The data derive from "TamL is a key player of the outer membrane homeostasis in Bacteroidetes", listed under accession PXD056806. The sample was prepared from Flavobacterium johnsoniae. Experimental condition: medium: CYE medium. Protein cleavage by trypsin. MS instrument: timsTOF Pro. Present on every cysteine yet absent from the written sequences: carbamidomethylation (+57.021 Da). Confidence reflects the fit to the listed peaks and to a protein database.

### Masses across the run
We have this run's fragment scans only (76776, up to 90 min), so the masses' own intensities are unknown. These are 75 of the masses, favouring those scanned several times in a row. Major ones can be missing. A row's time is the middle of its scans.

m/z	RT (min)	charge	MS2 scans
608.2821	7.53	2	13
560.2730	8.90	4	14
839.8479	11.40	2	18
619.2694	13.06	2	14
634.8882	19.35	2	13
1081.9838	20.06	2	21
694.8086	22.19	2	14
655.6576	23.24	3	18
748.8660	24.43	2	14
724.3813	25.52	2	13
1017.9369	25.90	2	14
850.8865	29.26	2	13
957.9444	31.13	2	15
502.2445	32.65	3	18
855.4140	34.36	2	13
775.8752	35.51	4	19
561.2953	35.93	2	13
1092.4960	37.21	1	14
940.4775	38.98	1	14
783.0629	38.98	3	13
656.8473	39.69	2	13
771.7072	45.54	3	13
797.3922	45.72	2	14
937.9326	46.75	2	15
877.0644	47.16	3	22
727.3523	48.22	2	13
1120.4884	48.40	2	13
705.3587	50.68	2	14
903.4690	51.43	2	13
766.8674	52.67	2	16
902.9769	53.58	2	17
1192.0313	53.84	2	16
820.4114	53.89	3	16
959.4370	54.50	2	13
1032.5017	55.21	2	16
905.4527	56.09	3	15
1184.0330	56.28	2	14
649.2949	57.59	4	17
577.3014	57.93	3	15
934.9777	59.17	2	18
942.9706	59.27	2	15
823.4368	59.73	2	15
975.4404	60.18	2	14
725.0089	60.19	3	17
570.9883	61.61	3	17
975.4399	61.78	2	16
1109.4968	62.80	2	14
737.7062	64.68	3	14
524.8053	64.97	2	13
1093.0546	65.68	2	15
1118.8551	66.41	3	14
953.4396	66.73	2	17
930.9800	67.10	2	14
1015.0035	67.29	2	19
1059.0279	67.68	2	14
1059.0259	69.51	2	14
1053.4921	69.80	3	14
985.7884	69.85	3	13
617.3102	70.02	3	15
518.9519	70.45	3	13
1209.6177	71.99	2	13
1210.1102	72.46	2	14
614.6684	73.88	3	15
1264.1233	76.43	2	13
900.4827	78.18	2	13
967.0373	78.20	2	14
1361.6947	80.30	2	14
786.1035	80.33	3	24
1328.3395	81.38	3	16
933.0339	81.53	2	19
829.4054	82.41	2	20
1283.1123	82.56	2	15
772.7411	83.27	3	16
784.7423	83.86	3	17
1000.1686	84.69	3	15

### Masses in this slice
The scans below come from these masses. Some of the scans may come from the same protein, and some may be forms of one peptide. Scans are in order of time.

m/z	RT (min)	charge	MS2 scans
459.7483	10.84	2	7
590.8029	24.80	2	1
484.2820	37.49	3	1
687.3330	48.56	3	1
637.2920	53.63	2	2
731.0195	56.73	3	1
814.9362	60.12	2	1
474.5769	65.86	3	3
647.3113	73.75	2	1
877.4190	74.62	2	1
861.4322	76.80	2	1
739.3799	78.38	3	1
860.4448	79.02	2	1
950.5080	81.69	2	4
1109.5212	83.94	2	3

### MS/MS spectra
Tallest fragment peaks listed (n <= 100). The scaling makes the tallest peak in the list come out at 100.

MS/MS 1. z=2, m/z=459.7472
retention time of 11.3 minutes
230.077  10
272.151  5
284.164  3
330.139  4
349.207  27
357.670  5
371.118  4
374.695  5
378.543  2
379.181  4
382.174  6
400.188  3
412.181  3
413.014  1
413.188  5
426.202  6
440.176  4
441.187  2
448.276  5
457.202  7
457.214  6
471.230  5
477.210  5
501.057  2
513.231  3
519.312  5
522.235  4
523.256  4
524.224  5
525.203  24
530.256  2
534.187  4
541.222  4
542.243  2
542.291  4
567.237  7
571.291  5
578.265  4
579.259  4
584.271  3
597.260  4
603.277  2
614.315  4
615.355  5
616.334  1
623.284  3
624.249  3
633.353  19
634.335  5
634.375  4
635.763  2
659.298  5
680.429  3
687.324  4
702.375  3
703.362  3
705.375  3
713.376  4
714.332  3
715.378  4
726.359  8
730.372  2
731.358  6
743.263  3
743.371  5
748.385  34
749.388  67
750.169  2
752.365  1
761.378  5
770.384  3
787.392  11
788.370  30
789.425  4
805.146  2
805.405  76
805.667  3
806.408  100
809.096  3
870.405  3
Fragment matches: -
Potential peptides: no reliable match

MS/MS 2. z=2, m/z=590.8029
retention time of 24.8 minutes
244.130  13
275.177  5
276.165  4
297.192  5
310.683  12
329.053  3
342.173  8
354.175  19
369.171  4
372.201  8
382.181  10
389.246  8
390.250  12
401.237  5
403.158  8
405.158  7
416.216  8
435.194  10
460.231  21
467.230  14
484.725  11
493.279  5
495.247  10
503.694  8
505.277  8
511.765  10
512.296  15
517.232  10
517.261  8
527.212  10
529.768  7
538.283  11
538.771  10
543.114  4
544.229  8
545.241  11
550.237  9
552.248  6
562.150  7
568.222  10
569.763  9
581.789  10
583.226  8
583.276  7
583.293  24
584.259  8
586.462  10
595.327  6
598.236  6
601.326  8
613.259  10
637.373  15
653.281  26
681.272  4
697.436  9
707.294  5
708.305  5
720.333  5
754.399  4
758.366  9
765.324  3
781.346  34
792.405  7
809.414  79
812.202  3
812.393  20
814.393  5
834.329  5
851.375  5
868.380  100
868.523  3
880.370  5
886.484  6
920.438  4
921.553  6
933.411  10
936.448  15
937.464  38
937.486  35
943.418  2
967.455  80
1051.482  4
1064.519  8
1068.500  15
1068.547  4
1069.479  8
Fragment matches: 276.17 -> y2, 389.25 -> y3, 637.37 -> y5, 809.41 -> y7, 937.46 -> y8, 244.13 -> b2, 544.23 -> b5, 920.44 -> y8-NH3, 460.23 -> y8-H2O(2+), 354.18 -> b3-H2O, 527.21 -> b5-NH3, 581.79 -> precursor-H2O(2+)
Potential peptides:
1) DKQGDFTLTR [99%]
Source protein: Signal transducer regulating beta-lactamase production, contains metallopeptidase domain (SAMN05444388_104375, A0A1M5N0E9)
Further peaks fit a co-eluting peptide: ITVSQADYER, 2+, precursor 591.29. Ions: 401.24 -> b4, 653.28 -> y5, 781.35 -> y6, 868.38 -> y7

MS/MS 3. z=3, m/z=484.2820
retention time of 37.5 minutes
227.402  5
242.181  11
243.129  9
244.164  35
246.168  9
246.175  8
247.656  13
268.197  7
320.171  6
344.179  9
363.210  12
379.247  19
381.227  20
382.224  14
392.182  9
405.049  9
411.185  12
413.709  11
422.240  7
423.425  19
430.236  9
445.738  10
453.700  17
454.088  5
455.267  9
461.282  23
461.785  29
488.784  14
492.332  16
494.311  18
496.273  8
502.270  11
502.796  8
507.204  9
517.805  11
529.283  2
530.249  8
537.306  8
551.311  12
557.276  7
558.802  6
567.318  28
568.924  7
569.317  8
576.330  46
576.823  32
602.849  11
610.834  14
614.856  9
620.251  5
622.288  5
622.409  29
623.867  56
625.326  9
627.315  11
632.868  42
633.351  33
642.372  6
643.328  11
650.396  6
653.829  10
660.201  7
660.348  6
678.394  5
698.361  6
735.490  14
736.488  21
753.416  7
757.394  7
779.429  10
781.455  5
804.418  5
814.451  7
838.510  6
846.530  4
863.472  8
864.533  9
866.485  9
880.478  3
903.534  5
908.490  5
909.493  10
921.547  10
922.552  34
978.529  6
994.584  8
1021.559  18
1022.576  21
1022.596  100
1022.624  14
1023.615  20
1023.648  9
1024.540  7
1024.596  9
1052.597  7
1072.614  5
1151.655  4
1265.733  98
Fragment matches: 244.16 -> y2, 381.23 -> y3, 494.31 -> y4, 247.66 -> y4(2+), 622.41 -> y5, 735.49 -> y6, 864.53 -> y7, 921.55 -> y8, 461.28 -> y8(2+), 1022.60 -> y9, 1151.66 -> y10, 576.33 -> y10(2+), 632.87 -> y11(2+), 846.53 -> y7-H2O, 903.53 -> y8-H2O, 502.80 -> y9-H2O(2+), 567.32 -> y10-H2O(2+), 623.87 -> y11-H2O(2+), 1052.60 -> b10-H2O, 379.25 -> int(KLH), 492.33 -> int(IKLH)
Potential peptides:
1) SVLETGEIKLHPK [99%]
Source protein: Valine--tRNA ligase (valS, A5FHM0)

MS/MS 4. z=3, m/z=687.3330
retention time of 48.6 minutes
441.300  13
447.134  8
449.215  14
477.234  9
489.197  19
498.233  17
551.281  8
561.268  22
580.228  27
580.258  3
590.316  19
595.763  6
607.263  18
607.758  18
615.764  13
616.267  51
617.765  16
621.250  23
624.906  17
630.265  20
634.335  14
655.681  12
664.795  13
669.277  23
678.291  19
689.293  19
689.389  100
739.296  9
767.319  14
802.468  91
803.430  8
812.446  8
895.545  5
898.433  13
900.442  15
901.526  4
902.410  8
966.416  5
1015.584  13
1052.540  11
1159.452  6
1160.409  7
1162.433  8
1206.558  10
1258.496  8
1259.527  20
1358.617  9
Fragment matches: 477.23 -> y4, 590.32 -> y5, 689.39 -> y6, 802.47 -> y7, 901.53 -> y8, 1015.58 -> y9, 898.43 -> y16(2+), 1159.45 -> b10, 580.23 -> b10(2+), 1258.50 -> b11, 621.25 -> b11-NH3(2+), 447.13 -> int(CGDN), 449.22 -> int(PHVD)
Potential peptides:
1) YTPHVDCGDNVIVINSEK [90%]
Source protein: Large ribosomal subunit protein uL13 (rplM, A0A1M5GAA6)

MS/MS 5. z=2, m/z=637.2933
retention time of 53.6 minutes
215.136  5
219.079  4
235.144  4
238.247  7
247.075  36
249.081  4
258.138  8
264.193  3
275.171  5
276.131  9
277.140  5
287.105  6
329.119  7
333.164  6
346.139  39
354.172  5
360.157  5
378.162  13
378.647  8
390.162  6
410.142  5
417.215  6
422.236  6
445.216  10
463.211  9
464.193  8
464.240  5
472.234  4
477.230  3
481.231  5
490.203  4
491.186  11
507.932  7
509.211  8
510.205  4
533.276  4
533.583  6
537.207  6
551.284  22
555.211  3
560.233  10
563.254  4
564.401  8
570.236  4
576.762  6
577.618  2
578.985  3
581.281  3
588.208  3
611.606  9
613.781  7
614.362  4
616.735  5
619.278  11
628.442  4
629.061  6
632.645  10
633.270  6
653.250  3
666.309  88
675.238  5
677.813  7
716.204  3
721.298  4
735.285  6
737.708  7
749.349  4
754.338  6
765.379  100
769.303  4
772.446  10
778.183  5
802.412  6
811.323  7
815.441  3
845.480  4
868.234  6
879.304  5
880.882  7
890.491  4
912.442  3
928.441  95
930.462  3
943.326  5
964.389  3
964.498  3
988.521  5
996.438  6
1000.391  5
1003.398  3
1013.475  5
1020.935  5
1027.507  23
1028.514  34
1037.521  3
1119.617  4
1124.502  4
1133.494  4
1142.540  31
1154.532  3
Fragment matches: 275.17 -> y2, 422.24 -> y3, 551.28 -> y4, 666.31 -> y5, 765.38 -> y6, 928.44 -> y7, 1027.51 -> y8, 1142.54 -> y9, 247.08 -> b2, 346.14 -> b3, 509.21 -> b4, 533.28 -> y4-H2O, 563.25 -> y9-NH3(2+), 219.08 -> a2
Potential peptides:
1) MDVYVDEFQK [99%]
Source protein: Fumarate hydratase class I (Fjoh_0881, A5FLK6)

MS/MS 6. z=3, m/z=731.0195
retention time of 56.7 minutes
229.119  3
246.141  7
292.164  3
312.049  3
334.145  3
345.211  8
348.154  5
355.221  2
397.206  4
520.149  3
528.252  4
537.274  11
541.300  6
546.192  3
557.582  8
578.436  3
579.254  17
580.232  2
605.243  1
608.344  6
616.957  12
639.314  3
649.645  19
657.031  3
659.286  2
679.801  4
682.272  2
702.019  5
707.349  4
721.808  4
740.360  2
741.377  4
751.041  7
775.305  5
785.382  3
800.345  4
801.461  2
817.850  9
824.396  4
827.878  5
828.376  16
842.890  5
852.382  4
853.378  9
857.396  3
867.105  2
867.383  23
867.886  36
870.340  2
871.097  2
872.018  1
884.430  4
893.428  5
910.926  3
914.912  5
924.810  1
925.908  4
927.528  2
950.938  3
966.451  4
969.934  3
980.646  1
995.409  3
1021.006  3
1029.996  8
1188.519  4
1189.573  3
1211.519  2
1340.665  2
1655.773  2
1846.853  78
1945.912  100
Fragment matches: 246.14 -> y2, 345.21 -> y3, 292.16 -> b2, 639.31 -> b5, 740.36 -> b6, 537.27 -> b9(2+), 817.85 -> b14(2+), 867.38 -> b15(2+), 1846.85 -> b16, 1945.91 -> b17, 1030.00 -> b18(2+), 229.12 -> y2-NH3, 914.91 -> b16-H2O(2+), 1021.01 -> b18-H2O(2+), 348.15 -> int(PSY), 867.89 -> b15(2+) 13C
Potential peptides:
1) YKPSYTPHVDCGDNVIVIN [99%]
Source protein: Large ribosomal subunit protein uL13 (rplM, A0A1M5GAA6)

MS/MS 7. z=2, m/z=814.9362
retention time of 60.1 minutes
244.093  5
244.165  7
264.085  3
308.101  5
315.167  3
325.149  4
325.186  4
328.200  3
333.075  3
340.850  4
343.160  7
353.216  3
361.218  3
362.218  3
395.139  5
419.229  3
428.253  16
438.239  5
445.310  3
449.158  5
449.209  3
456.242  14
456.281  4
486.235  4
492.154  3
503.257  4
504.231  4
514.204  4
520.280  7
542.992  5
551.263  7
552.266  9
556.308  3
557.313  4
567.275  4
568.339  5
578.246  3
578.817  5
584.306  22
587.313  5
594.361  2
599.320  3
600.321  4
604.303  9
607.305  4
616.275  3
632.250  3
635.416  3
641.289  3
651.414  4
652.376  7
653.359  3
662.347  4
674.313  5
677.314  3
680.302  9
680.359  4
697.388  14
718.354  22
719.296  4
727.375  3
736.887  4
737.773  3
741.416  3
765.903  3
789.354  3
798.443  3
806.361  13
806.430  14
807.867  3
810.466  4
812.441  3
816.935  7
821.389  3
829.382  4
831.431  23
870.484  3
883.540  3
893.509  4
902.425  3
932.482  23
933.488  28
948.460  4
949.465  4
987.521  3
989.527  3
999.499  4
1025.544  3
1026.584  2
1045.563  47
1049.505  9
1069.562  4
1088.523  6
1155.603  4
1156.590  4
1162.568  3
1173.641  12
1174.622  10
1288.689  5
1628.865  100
Fragment matches: 361.22 -> y3, 604.30 -> y5, 718.35 -> y6, 831.43 -> y7, 932.48 -> y8, 1045.56 -> y9, 1173.64 -> y10, 587.31 -> y10(2+), 736.89 -> y13(2+), 343.16 -> b4, 456.24 -> b5, 584.31 -> b6, 697.39 -> b7, 798.44 -> b8, 1025.54 -> b10, 1155.60 -> y10-H2O, 1156.59 -> y10-NH3, 325.15 -> b4-H2O, 438.24 -> b5-H2O, 567.28 -> b6-NH3, 680.36 -> b7-NH3, 893.51 -> b9-H2O, 315.17 -> a4, 556.31 -> a6, 806.43 -> precursor-NH3(2+), 1628.87 -> precursor, 244.09 -> int(GEG), 456.28 -> int(IQLT)
Potential peptides:
1) VGEGIQLTLNENSVR [75%]

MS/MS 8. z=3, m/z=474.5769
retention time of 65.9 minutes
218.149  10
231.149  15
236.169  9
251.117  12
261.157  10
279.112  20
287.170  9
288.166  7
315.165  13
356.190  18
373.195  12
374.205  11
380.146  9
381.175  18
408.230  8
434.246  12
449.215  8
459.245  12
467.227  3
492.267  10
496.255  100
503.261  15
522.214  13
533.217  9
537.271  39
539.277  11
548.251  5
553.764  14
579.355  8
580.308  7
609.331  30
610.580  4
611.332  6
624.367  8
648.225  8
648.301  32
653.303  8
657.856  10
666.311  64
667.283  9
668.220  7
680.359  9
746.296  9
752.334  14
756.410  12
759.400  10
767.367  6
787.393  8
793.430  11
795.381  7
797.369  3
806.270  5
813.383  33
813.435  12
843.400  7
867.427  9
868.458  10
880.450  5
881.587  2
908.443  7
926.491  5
Fragment matches: 218.15 -> y2, 496.26 -> y4, 609.33 -> y5, 756.41 -> y6, 287.17 -> b3, 374.21 -> b4, 537.27 -> b5, 666.31 -> b6, 813.38 -> b7, 867.43 -> y7-H2O, 356.19 -> b4-H2O, 648.30 -> b6-H2O, 795.38 -> b7-H2O, 908.44 -> b8-H2O, 261.16 -> int(FL), 380.15 -> int(SYE), 408.23 -> int(FLF)
Potential peptides:
1) KGTSYEFLFMAK [99%]
Source protein: Fumarate hydratase class I (Fjoh_0881, A5FLK6)

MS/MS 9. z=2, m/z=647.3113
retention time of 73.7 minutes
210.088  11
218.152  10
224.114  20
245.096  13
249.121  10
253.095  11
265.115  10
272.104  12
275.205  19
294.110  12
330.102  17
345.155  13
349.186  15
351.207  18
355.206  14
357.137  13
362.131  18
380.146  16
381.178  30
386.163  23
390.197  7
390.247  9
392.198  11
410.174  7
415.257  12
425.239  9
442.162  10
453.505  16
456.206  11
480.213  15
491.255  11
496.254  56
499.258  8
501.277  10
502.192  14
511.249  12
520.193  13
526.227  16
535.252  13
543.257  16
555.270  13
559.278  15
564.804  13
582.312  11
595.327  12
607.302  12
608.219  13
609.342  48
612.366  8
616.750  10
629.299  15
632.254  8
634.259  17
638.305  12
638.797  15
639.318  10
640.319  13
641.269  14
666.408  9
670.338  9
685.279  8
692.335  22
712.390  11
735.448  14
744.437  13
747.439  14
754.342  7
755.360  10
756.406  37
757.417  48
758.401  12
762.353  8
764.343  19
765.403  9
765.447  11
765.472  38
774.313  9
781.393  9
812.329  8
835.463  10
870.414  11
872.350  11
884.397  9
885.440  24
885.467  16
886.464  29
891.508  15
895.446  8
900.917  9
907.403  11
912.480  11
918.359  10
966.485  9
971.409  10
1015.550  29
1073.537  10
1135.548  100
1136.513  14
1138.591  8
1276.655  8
Against scan 8, the neutral mass is about 128.10 Da lighter. Shared peaks include that scan's y2, y4, y5 and y6. Shifted by that mass: that scan's b7 to 685.28 (b6 here).
Fragment matches: 218.15 -> y2, 349.19 -> y3, 496.25 -> y4, 609.34 -> y5, 756.41 -> y6, 885.47 -> y7, 1135.55 -> y9, 685.28 -> b6, 559.28 -> y9-H2O(2+), 638.31 -> precursor-H2O(2+), 638.80 -> precursor-NH3(2+), 362.13 -> int(SYE-H2O), 380.15 -> int(SYE), 392.20 -> int(LFM)
Potential peptides:
1) GTSYEFLFMAK [99%]
Source protein: Fumarate hydratase class I (Fjoh_0881, A5FLK6)

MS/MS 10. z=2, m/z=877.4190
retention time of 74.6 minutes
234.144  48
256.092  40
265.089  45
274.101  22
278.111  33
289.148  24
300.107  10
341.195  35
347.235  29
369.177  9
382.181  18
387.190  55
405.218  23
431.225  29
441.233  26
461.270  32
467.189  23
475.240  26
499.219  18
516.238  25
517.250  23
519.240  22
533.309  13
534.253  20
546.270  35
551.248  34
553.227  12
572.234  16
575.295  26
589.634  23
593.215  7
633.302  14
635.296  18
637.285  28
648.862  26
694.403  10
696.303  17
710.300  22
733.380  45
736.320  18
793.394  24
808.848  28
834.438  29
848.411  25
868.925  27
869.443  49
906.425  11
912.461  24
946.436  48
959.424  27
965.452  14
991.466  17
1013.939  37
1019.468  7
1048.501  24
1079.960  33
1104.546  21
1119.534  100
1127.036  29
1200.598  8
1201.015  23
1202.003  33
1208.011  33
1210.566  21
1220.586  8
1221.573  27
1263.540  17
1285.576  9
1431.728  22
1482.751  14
Fragment matches: 234.14 -> y2, 347.24 -> y3, 533.31 -> y4, 733.38 -> y6, 848.41 -> y7, 1119.53 -> y10, 1220.59 -> y11, 274.10 -> b3, 387.19 -> b4, 534.25 -> b5, 635.30 -> b6, 906.43 -> b9, 256.09 -> b3-H2O, 369.18 -> b4-H2O, 516.24 -> b5-H2O
Potential peptides:
1) GESIFTGVDDAEWLSK [99%]
Source protein: Fumarate hydratase class I (Fjoh_0881, A5FLK6)

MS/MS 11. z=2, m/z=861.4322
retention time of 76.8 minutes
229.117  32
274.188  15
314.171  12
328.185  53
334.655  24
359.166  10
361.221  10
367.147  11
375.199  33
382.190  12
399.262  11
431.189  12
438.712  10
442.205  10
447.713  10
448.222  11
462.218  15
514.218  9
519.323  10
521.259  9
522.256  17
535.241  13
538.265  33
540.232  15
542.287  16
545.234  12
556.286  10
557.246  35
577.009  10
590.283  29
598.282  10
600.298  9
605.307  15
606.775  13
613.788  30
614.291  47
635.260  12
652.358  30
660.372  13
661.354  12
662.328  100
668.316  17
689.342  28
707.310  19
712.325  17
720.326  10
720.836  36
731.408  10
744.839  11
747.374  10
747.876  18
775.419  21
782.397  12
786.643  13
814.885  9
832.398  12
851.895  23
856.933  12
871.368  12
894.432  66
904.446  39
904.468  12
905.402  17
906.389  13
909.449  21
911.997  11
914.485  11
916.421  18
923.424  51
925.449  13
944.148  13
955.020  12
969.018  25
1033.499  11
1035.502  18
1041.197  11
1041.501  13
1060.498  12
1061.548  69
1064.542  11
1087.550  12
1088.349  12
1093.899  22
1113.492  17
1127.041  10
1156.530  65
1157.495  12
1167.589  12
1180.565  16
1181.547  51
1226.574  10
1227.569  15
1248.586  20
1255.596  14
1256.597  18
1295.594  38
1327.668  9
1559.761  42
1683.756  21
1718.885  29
Fragment matches: 274.19 -> y2, 605.31 -> y5, 662.33 -> y6, 775.42 -> y7, 904.45 -> y8, 1033.50 -> y9, 1180.57 -> y10, 1295.59 -> y11, 747.37 -> y13(2+), 229.12 -> b2, 328.19 -> b3, 542.29 -> b5, 689.34 -> b6, 1248.59 -> b11, 661.35 -> a6, 314.17 -> int(VVD)
Potential peptides:
1) VEVVDFEELGMEAVR [90%]
Source protein: Fumarate hydratase class I (Fjoh_0881, A5FLK6)

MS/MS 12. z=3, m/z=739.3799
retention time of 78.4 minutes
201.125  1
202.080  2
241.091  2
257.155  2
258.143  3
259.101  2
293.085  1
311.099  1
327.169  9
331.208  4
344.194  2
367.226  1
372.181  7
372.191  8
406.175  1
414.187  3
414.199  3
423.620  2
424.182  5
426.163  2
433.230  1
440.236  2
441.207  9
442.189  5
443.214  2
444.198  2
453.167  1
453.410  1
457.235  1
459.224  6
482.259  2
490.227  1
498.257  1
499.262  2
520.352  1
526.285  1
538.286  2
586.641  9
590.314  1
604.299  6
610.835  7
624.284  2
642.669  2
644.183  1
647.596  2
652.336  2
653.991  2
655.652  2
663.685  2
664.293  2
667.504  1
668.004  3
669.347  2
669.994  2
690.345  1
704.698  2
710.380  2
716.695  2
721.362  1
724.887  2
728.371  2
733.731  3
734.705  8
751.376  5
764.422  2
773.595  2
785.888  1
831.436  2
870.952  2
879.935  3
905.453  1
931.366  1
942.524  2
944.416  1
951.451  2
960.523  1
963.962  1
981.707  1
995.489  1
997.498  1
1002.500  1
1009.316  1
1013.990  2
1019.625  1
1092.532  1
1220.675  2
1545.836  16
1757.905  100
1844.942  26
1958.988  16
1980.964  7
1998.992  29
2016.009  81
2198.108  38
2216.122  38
Fragment matches: 331.21 -> y3, 604.30 -> y6, 751.38 -> y7, 440.24 -> y8(2+), 1220.68 -> y11, 610.84 -> y11(2+), 724.89 -> y13(2+), 1545.84 -> y14, 1757.91 -> y16, 1844.94 -> y17, 1958.99 -> y18, 2016.01 -> y19, 201.13 -> b2, 258.14 -> b3, 372.19 -> b4, 459.22 -> b5, 499.26 -> y5-H2O, 764.42 -> y14-H2O(2+), 870.95 -> y16-NH3(2+), 1998.99 -> y19-NH3, 441.21 -> b5-H2O, 442.19 -> b5-NH3, 1092.53 -> b11-NH3, 344.19 -> a4, 2216.12 -> precursor
Potential peptides:
1) SLGNSPDPLDLIDKFSADGVR [99%]
Source protein: Valine--tRNA ligase (valS, A5FHM0)

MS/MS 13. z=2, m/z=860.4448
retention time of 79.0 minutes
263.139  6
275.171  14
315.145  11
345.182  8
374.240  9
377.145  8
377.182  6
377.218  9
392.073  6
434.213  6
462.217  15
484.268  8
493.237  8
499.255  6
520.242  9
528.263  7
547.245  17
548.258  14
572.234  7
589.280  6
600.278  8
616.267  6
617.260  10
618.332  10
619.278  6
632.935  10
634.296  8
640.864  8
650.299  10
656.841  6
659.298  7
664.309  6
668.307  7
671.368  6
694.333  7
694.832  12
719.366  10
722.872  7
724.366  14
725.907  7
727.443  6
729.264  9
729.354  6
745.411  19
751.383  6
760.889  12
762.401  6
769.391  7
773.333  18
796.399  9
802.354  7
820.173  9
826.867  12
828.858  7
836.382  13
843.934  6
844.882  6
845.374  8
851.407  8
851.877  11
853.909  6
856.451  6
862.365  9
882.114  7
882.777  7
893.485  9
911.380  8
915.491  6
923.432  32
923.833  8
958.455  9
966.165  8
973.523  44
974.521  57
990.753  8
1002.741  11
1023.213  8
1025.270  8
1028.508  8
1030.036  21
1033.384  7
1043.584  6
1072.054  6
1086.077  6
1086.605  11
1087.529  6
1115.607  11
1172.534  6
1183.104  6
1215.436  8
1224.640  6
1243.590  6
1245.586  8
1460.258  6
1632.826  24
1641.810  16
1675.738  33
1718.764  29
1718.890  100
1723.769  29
Fragment matches: 275.17 -> y3, 374.24 -> y4, 745.41 -> y7, 973.52 -> y9, 1086.61 -> y10, 520.24 -> b5, 722.87 -> y13-H2O(2+), 751.38 -> y14-H2O(2+), 616.27 -> b6-H2O, 617.26 -> b6-NH3, 729.35 -> b7-H2O, 845.37 -> b8-NH3, 958.46 -> b9-NH3
Potential peptides:
1) SLGFDNLDLEEIVGAK [90%]
Source protein: Signal transducer regulating beta-lactamase production, contains metallopeptidase domain (SAMN05444388_104375, A0A1M5N0E9)

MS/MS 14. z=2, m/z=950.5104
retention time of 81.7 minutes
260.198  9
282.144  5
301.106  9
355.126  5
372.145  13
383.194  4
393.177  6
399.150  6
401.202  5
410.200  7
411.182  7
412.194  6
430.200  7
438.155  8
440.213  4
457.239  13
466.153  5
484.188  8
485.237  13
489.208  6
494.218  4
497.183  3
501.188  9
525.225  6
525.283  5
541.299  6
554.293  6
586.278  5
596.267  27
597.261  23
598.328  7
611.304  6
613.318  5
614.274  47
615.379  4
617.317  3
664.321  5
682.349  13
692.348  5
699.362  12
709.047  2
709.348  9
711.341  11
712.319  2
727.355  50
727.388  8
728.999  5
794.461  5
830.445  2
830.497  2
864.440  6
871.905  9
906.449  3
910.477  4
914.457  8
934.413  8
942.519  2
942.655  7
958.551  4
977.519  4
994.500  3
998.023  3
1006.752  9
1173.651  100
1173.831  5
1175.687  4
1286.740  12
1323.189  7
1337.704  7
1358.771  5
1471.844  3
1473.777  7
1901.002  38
Fragment matches: 260.20 -> y2, 864.44 -> y7, 977.52 -> y8, 1173.65 -> y10, 1286.74 -> y11, 1471.84 -> y13, 614.27 -> b6, 727.36 -> b7, 699.36 -> y6-H2O, 282.14 -> b3-H2O, 411.18 -> b4-H2O, 525.23 -> b5-H2O, 596.27 -> b6-H2O, 597.26 -> b6-NH3, 709.35 -> b7-H2O, 906.45 -> b9-NH3, 586.28 -> a6
Potential peptides:
1) EIGENAIPVIFDLNDLK [90%]
Source protein: NAD(P)-dependent dehydrogenase, short-chain alcohol dehydrogenase family (SAMN05444388_12216, A0A1M5W1U9)

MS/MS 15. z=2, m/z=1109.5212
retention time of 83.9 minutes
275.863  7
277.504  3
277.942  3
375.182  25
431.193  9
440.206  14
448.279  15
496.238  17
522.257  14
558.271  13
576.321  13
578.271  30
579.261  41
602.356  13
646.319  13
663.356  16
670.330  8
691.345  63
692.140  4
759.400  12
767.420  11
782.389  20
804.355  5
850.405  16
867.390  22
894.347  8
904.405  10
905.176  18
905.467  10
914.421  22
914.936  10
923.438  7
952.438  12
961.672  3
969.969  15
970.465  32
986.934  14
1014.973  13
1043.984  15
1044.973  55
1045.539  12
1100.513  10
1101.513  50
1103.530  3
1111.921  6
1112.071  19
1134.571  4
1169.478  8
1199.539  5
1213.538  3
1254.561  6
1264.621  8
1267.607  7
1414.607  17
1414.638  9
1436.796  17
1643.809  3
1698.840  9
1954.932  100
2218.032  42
Fragment matches: 375.18 -> y3, 522.26 -> y4, 1414.61 -> y12, 431.19 -> b4, 578.27 -> b5, 691.35 -> b6, 905.47 -> b8, 986.93 -> b17(2+), 1043.98 -> b18(2+), 969.97 -> y17-NH3(2+), 1100.51 -> precursor-H2O(2+), 2218.03 -> precursor, 970.47 -> y17-NH3(2+) 13C
Potential peptides:
1) DFPAFIITDDKGNDFFENL [99%]
Source protein: Fumarate hydratase class I (Fjoh_0881, A5FLK6)

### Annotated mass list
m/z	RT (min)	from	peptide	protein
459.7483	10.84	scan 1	unlabelled	-
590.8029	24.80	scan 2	DKQGDFTLTR	Signal transducer regulating beta-lactamase production, contains metallopeptidase domain (A0A1M5N0E9)
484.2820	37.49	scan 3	SVLETGEIKLHPK	valS
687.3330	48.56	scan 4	YTPHVDCGDNVIVINSEK	rplM
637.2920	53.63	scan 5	MDVYVDEFQK	Fumarate hydratase class I (A5FLK6)
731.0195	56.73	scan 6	YKPSYTPHVDCGDNVIVIN	rplM
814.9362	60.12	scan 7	VGEGIQLTLNENSVR (uncertain)	-
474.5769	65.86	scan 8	KGTSYEFLFMAK	Fumarate hydratase class I (A5FLK6)
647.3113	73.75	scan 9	GTSYEFLFMAK	Fumarate hydratase class I (A5FLK6)
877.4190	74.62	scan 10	GESIFTGVDDAEWLSK	Fumarate hydratase class I (A5FLK6)
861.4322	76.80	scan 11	VEVVDFEELGMEAVR	Fumarate hydratase class I (A5FLK6)
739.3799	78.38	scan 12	SLGNSPDPLDLIDKFSADGVR	valS
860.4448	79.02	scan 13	SLGFDNLDLEEIVGAK	Signal transducer regulating beta-lactamase production, contains metallopeptidase domain (A0A1M5N0E9)
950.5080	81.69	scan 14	EIGENAIPVIFDLNDLK	NAD(P)-dependent dehydrogenase, short-chain alcohol dehydrogenase family (A0A1M5W1U9)
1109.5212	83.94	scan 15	DFPAFIITDDKGNDFFENL	Fumarate hydratase class I (A5FLK6)

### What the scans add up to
- Scans 2 and 13: 2 peptides of Signal transducer regulating beta-lactamase production, contains metallopeptidase domain (SAMN05444388_104375, A0A1M5N0E9). These scans cover residues 366-375 and 624-639 of its 673 residues.
- Scans 3 and 12: 2 peptides of Valine--tRNA ligase (valS, A5FHM0). These scans cover residues 372-384 and 539-559 of its 877 residues.
- Scans 4 and 6: 2 peptides of Large ribosomal subunit protein uL13 (rplM, A0A1M5GAA6). These scans cover residues 45-66 of its 151 residues.
- Scans 5, 8, 9, 10, 11 and 15: 6 peptides of Fumarate hydratase class I (Fjoh_0881, A5FLK6). These scans cover residues 116-131, 172-183, 440-449, 496-510 and 516-534 of its 534 residues.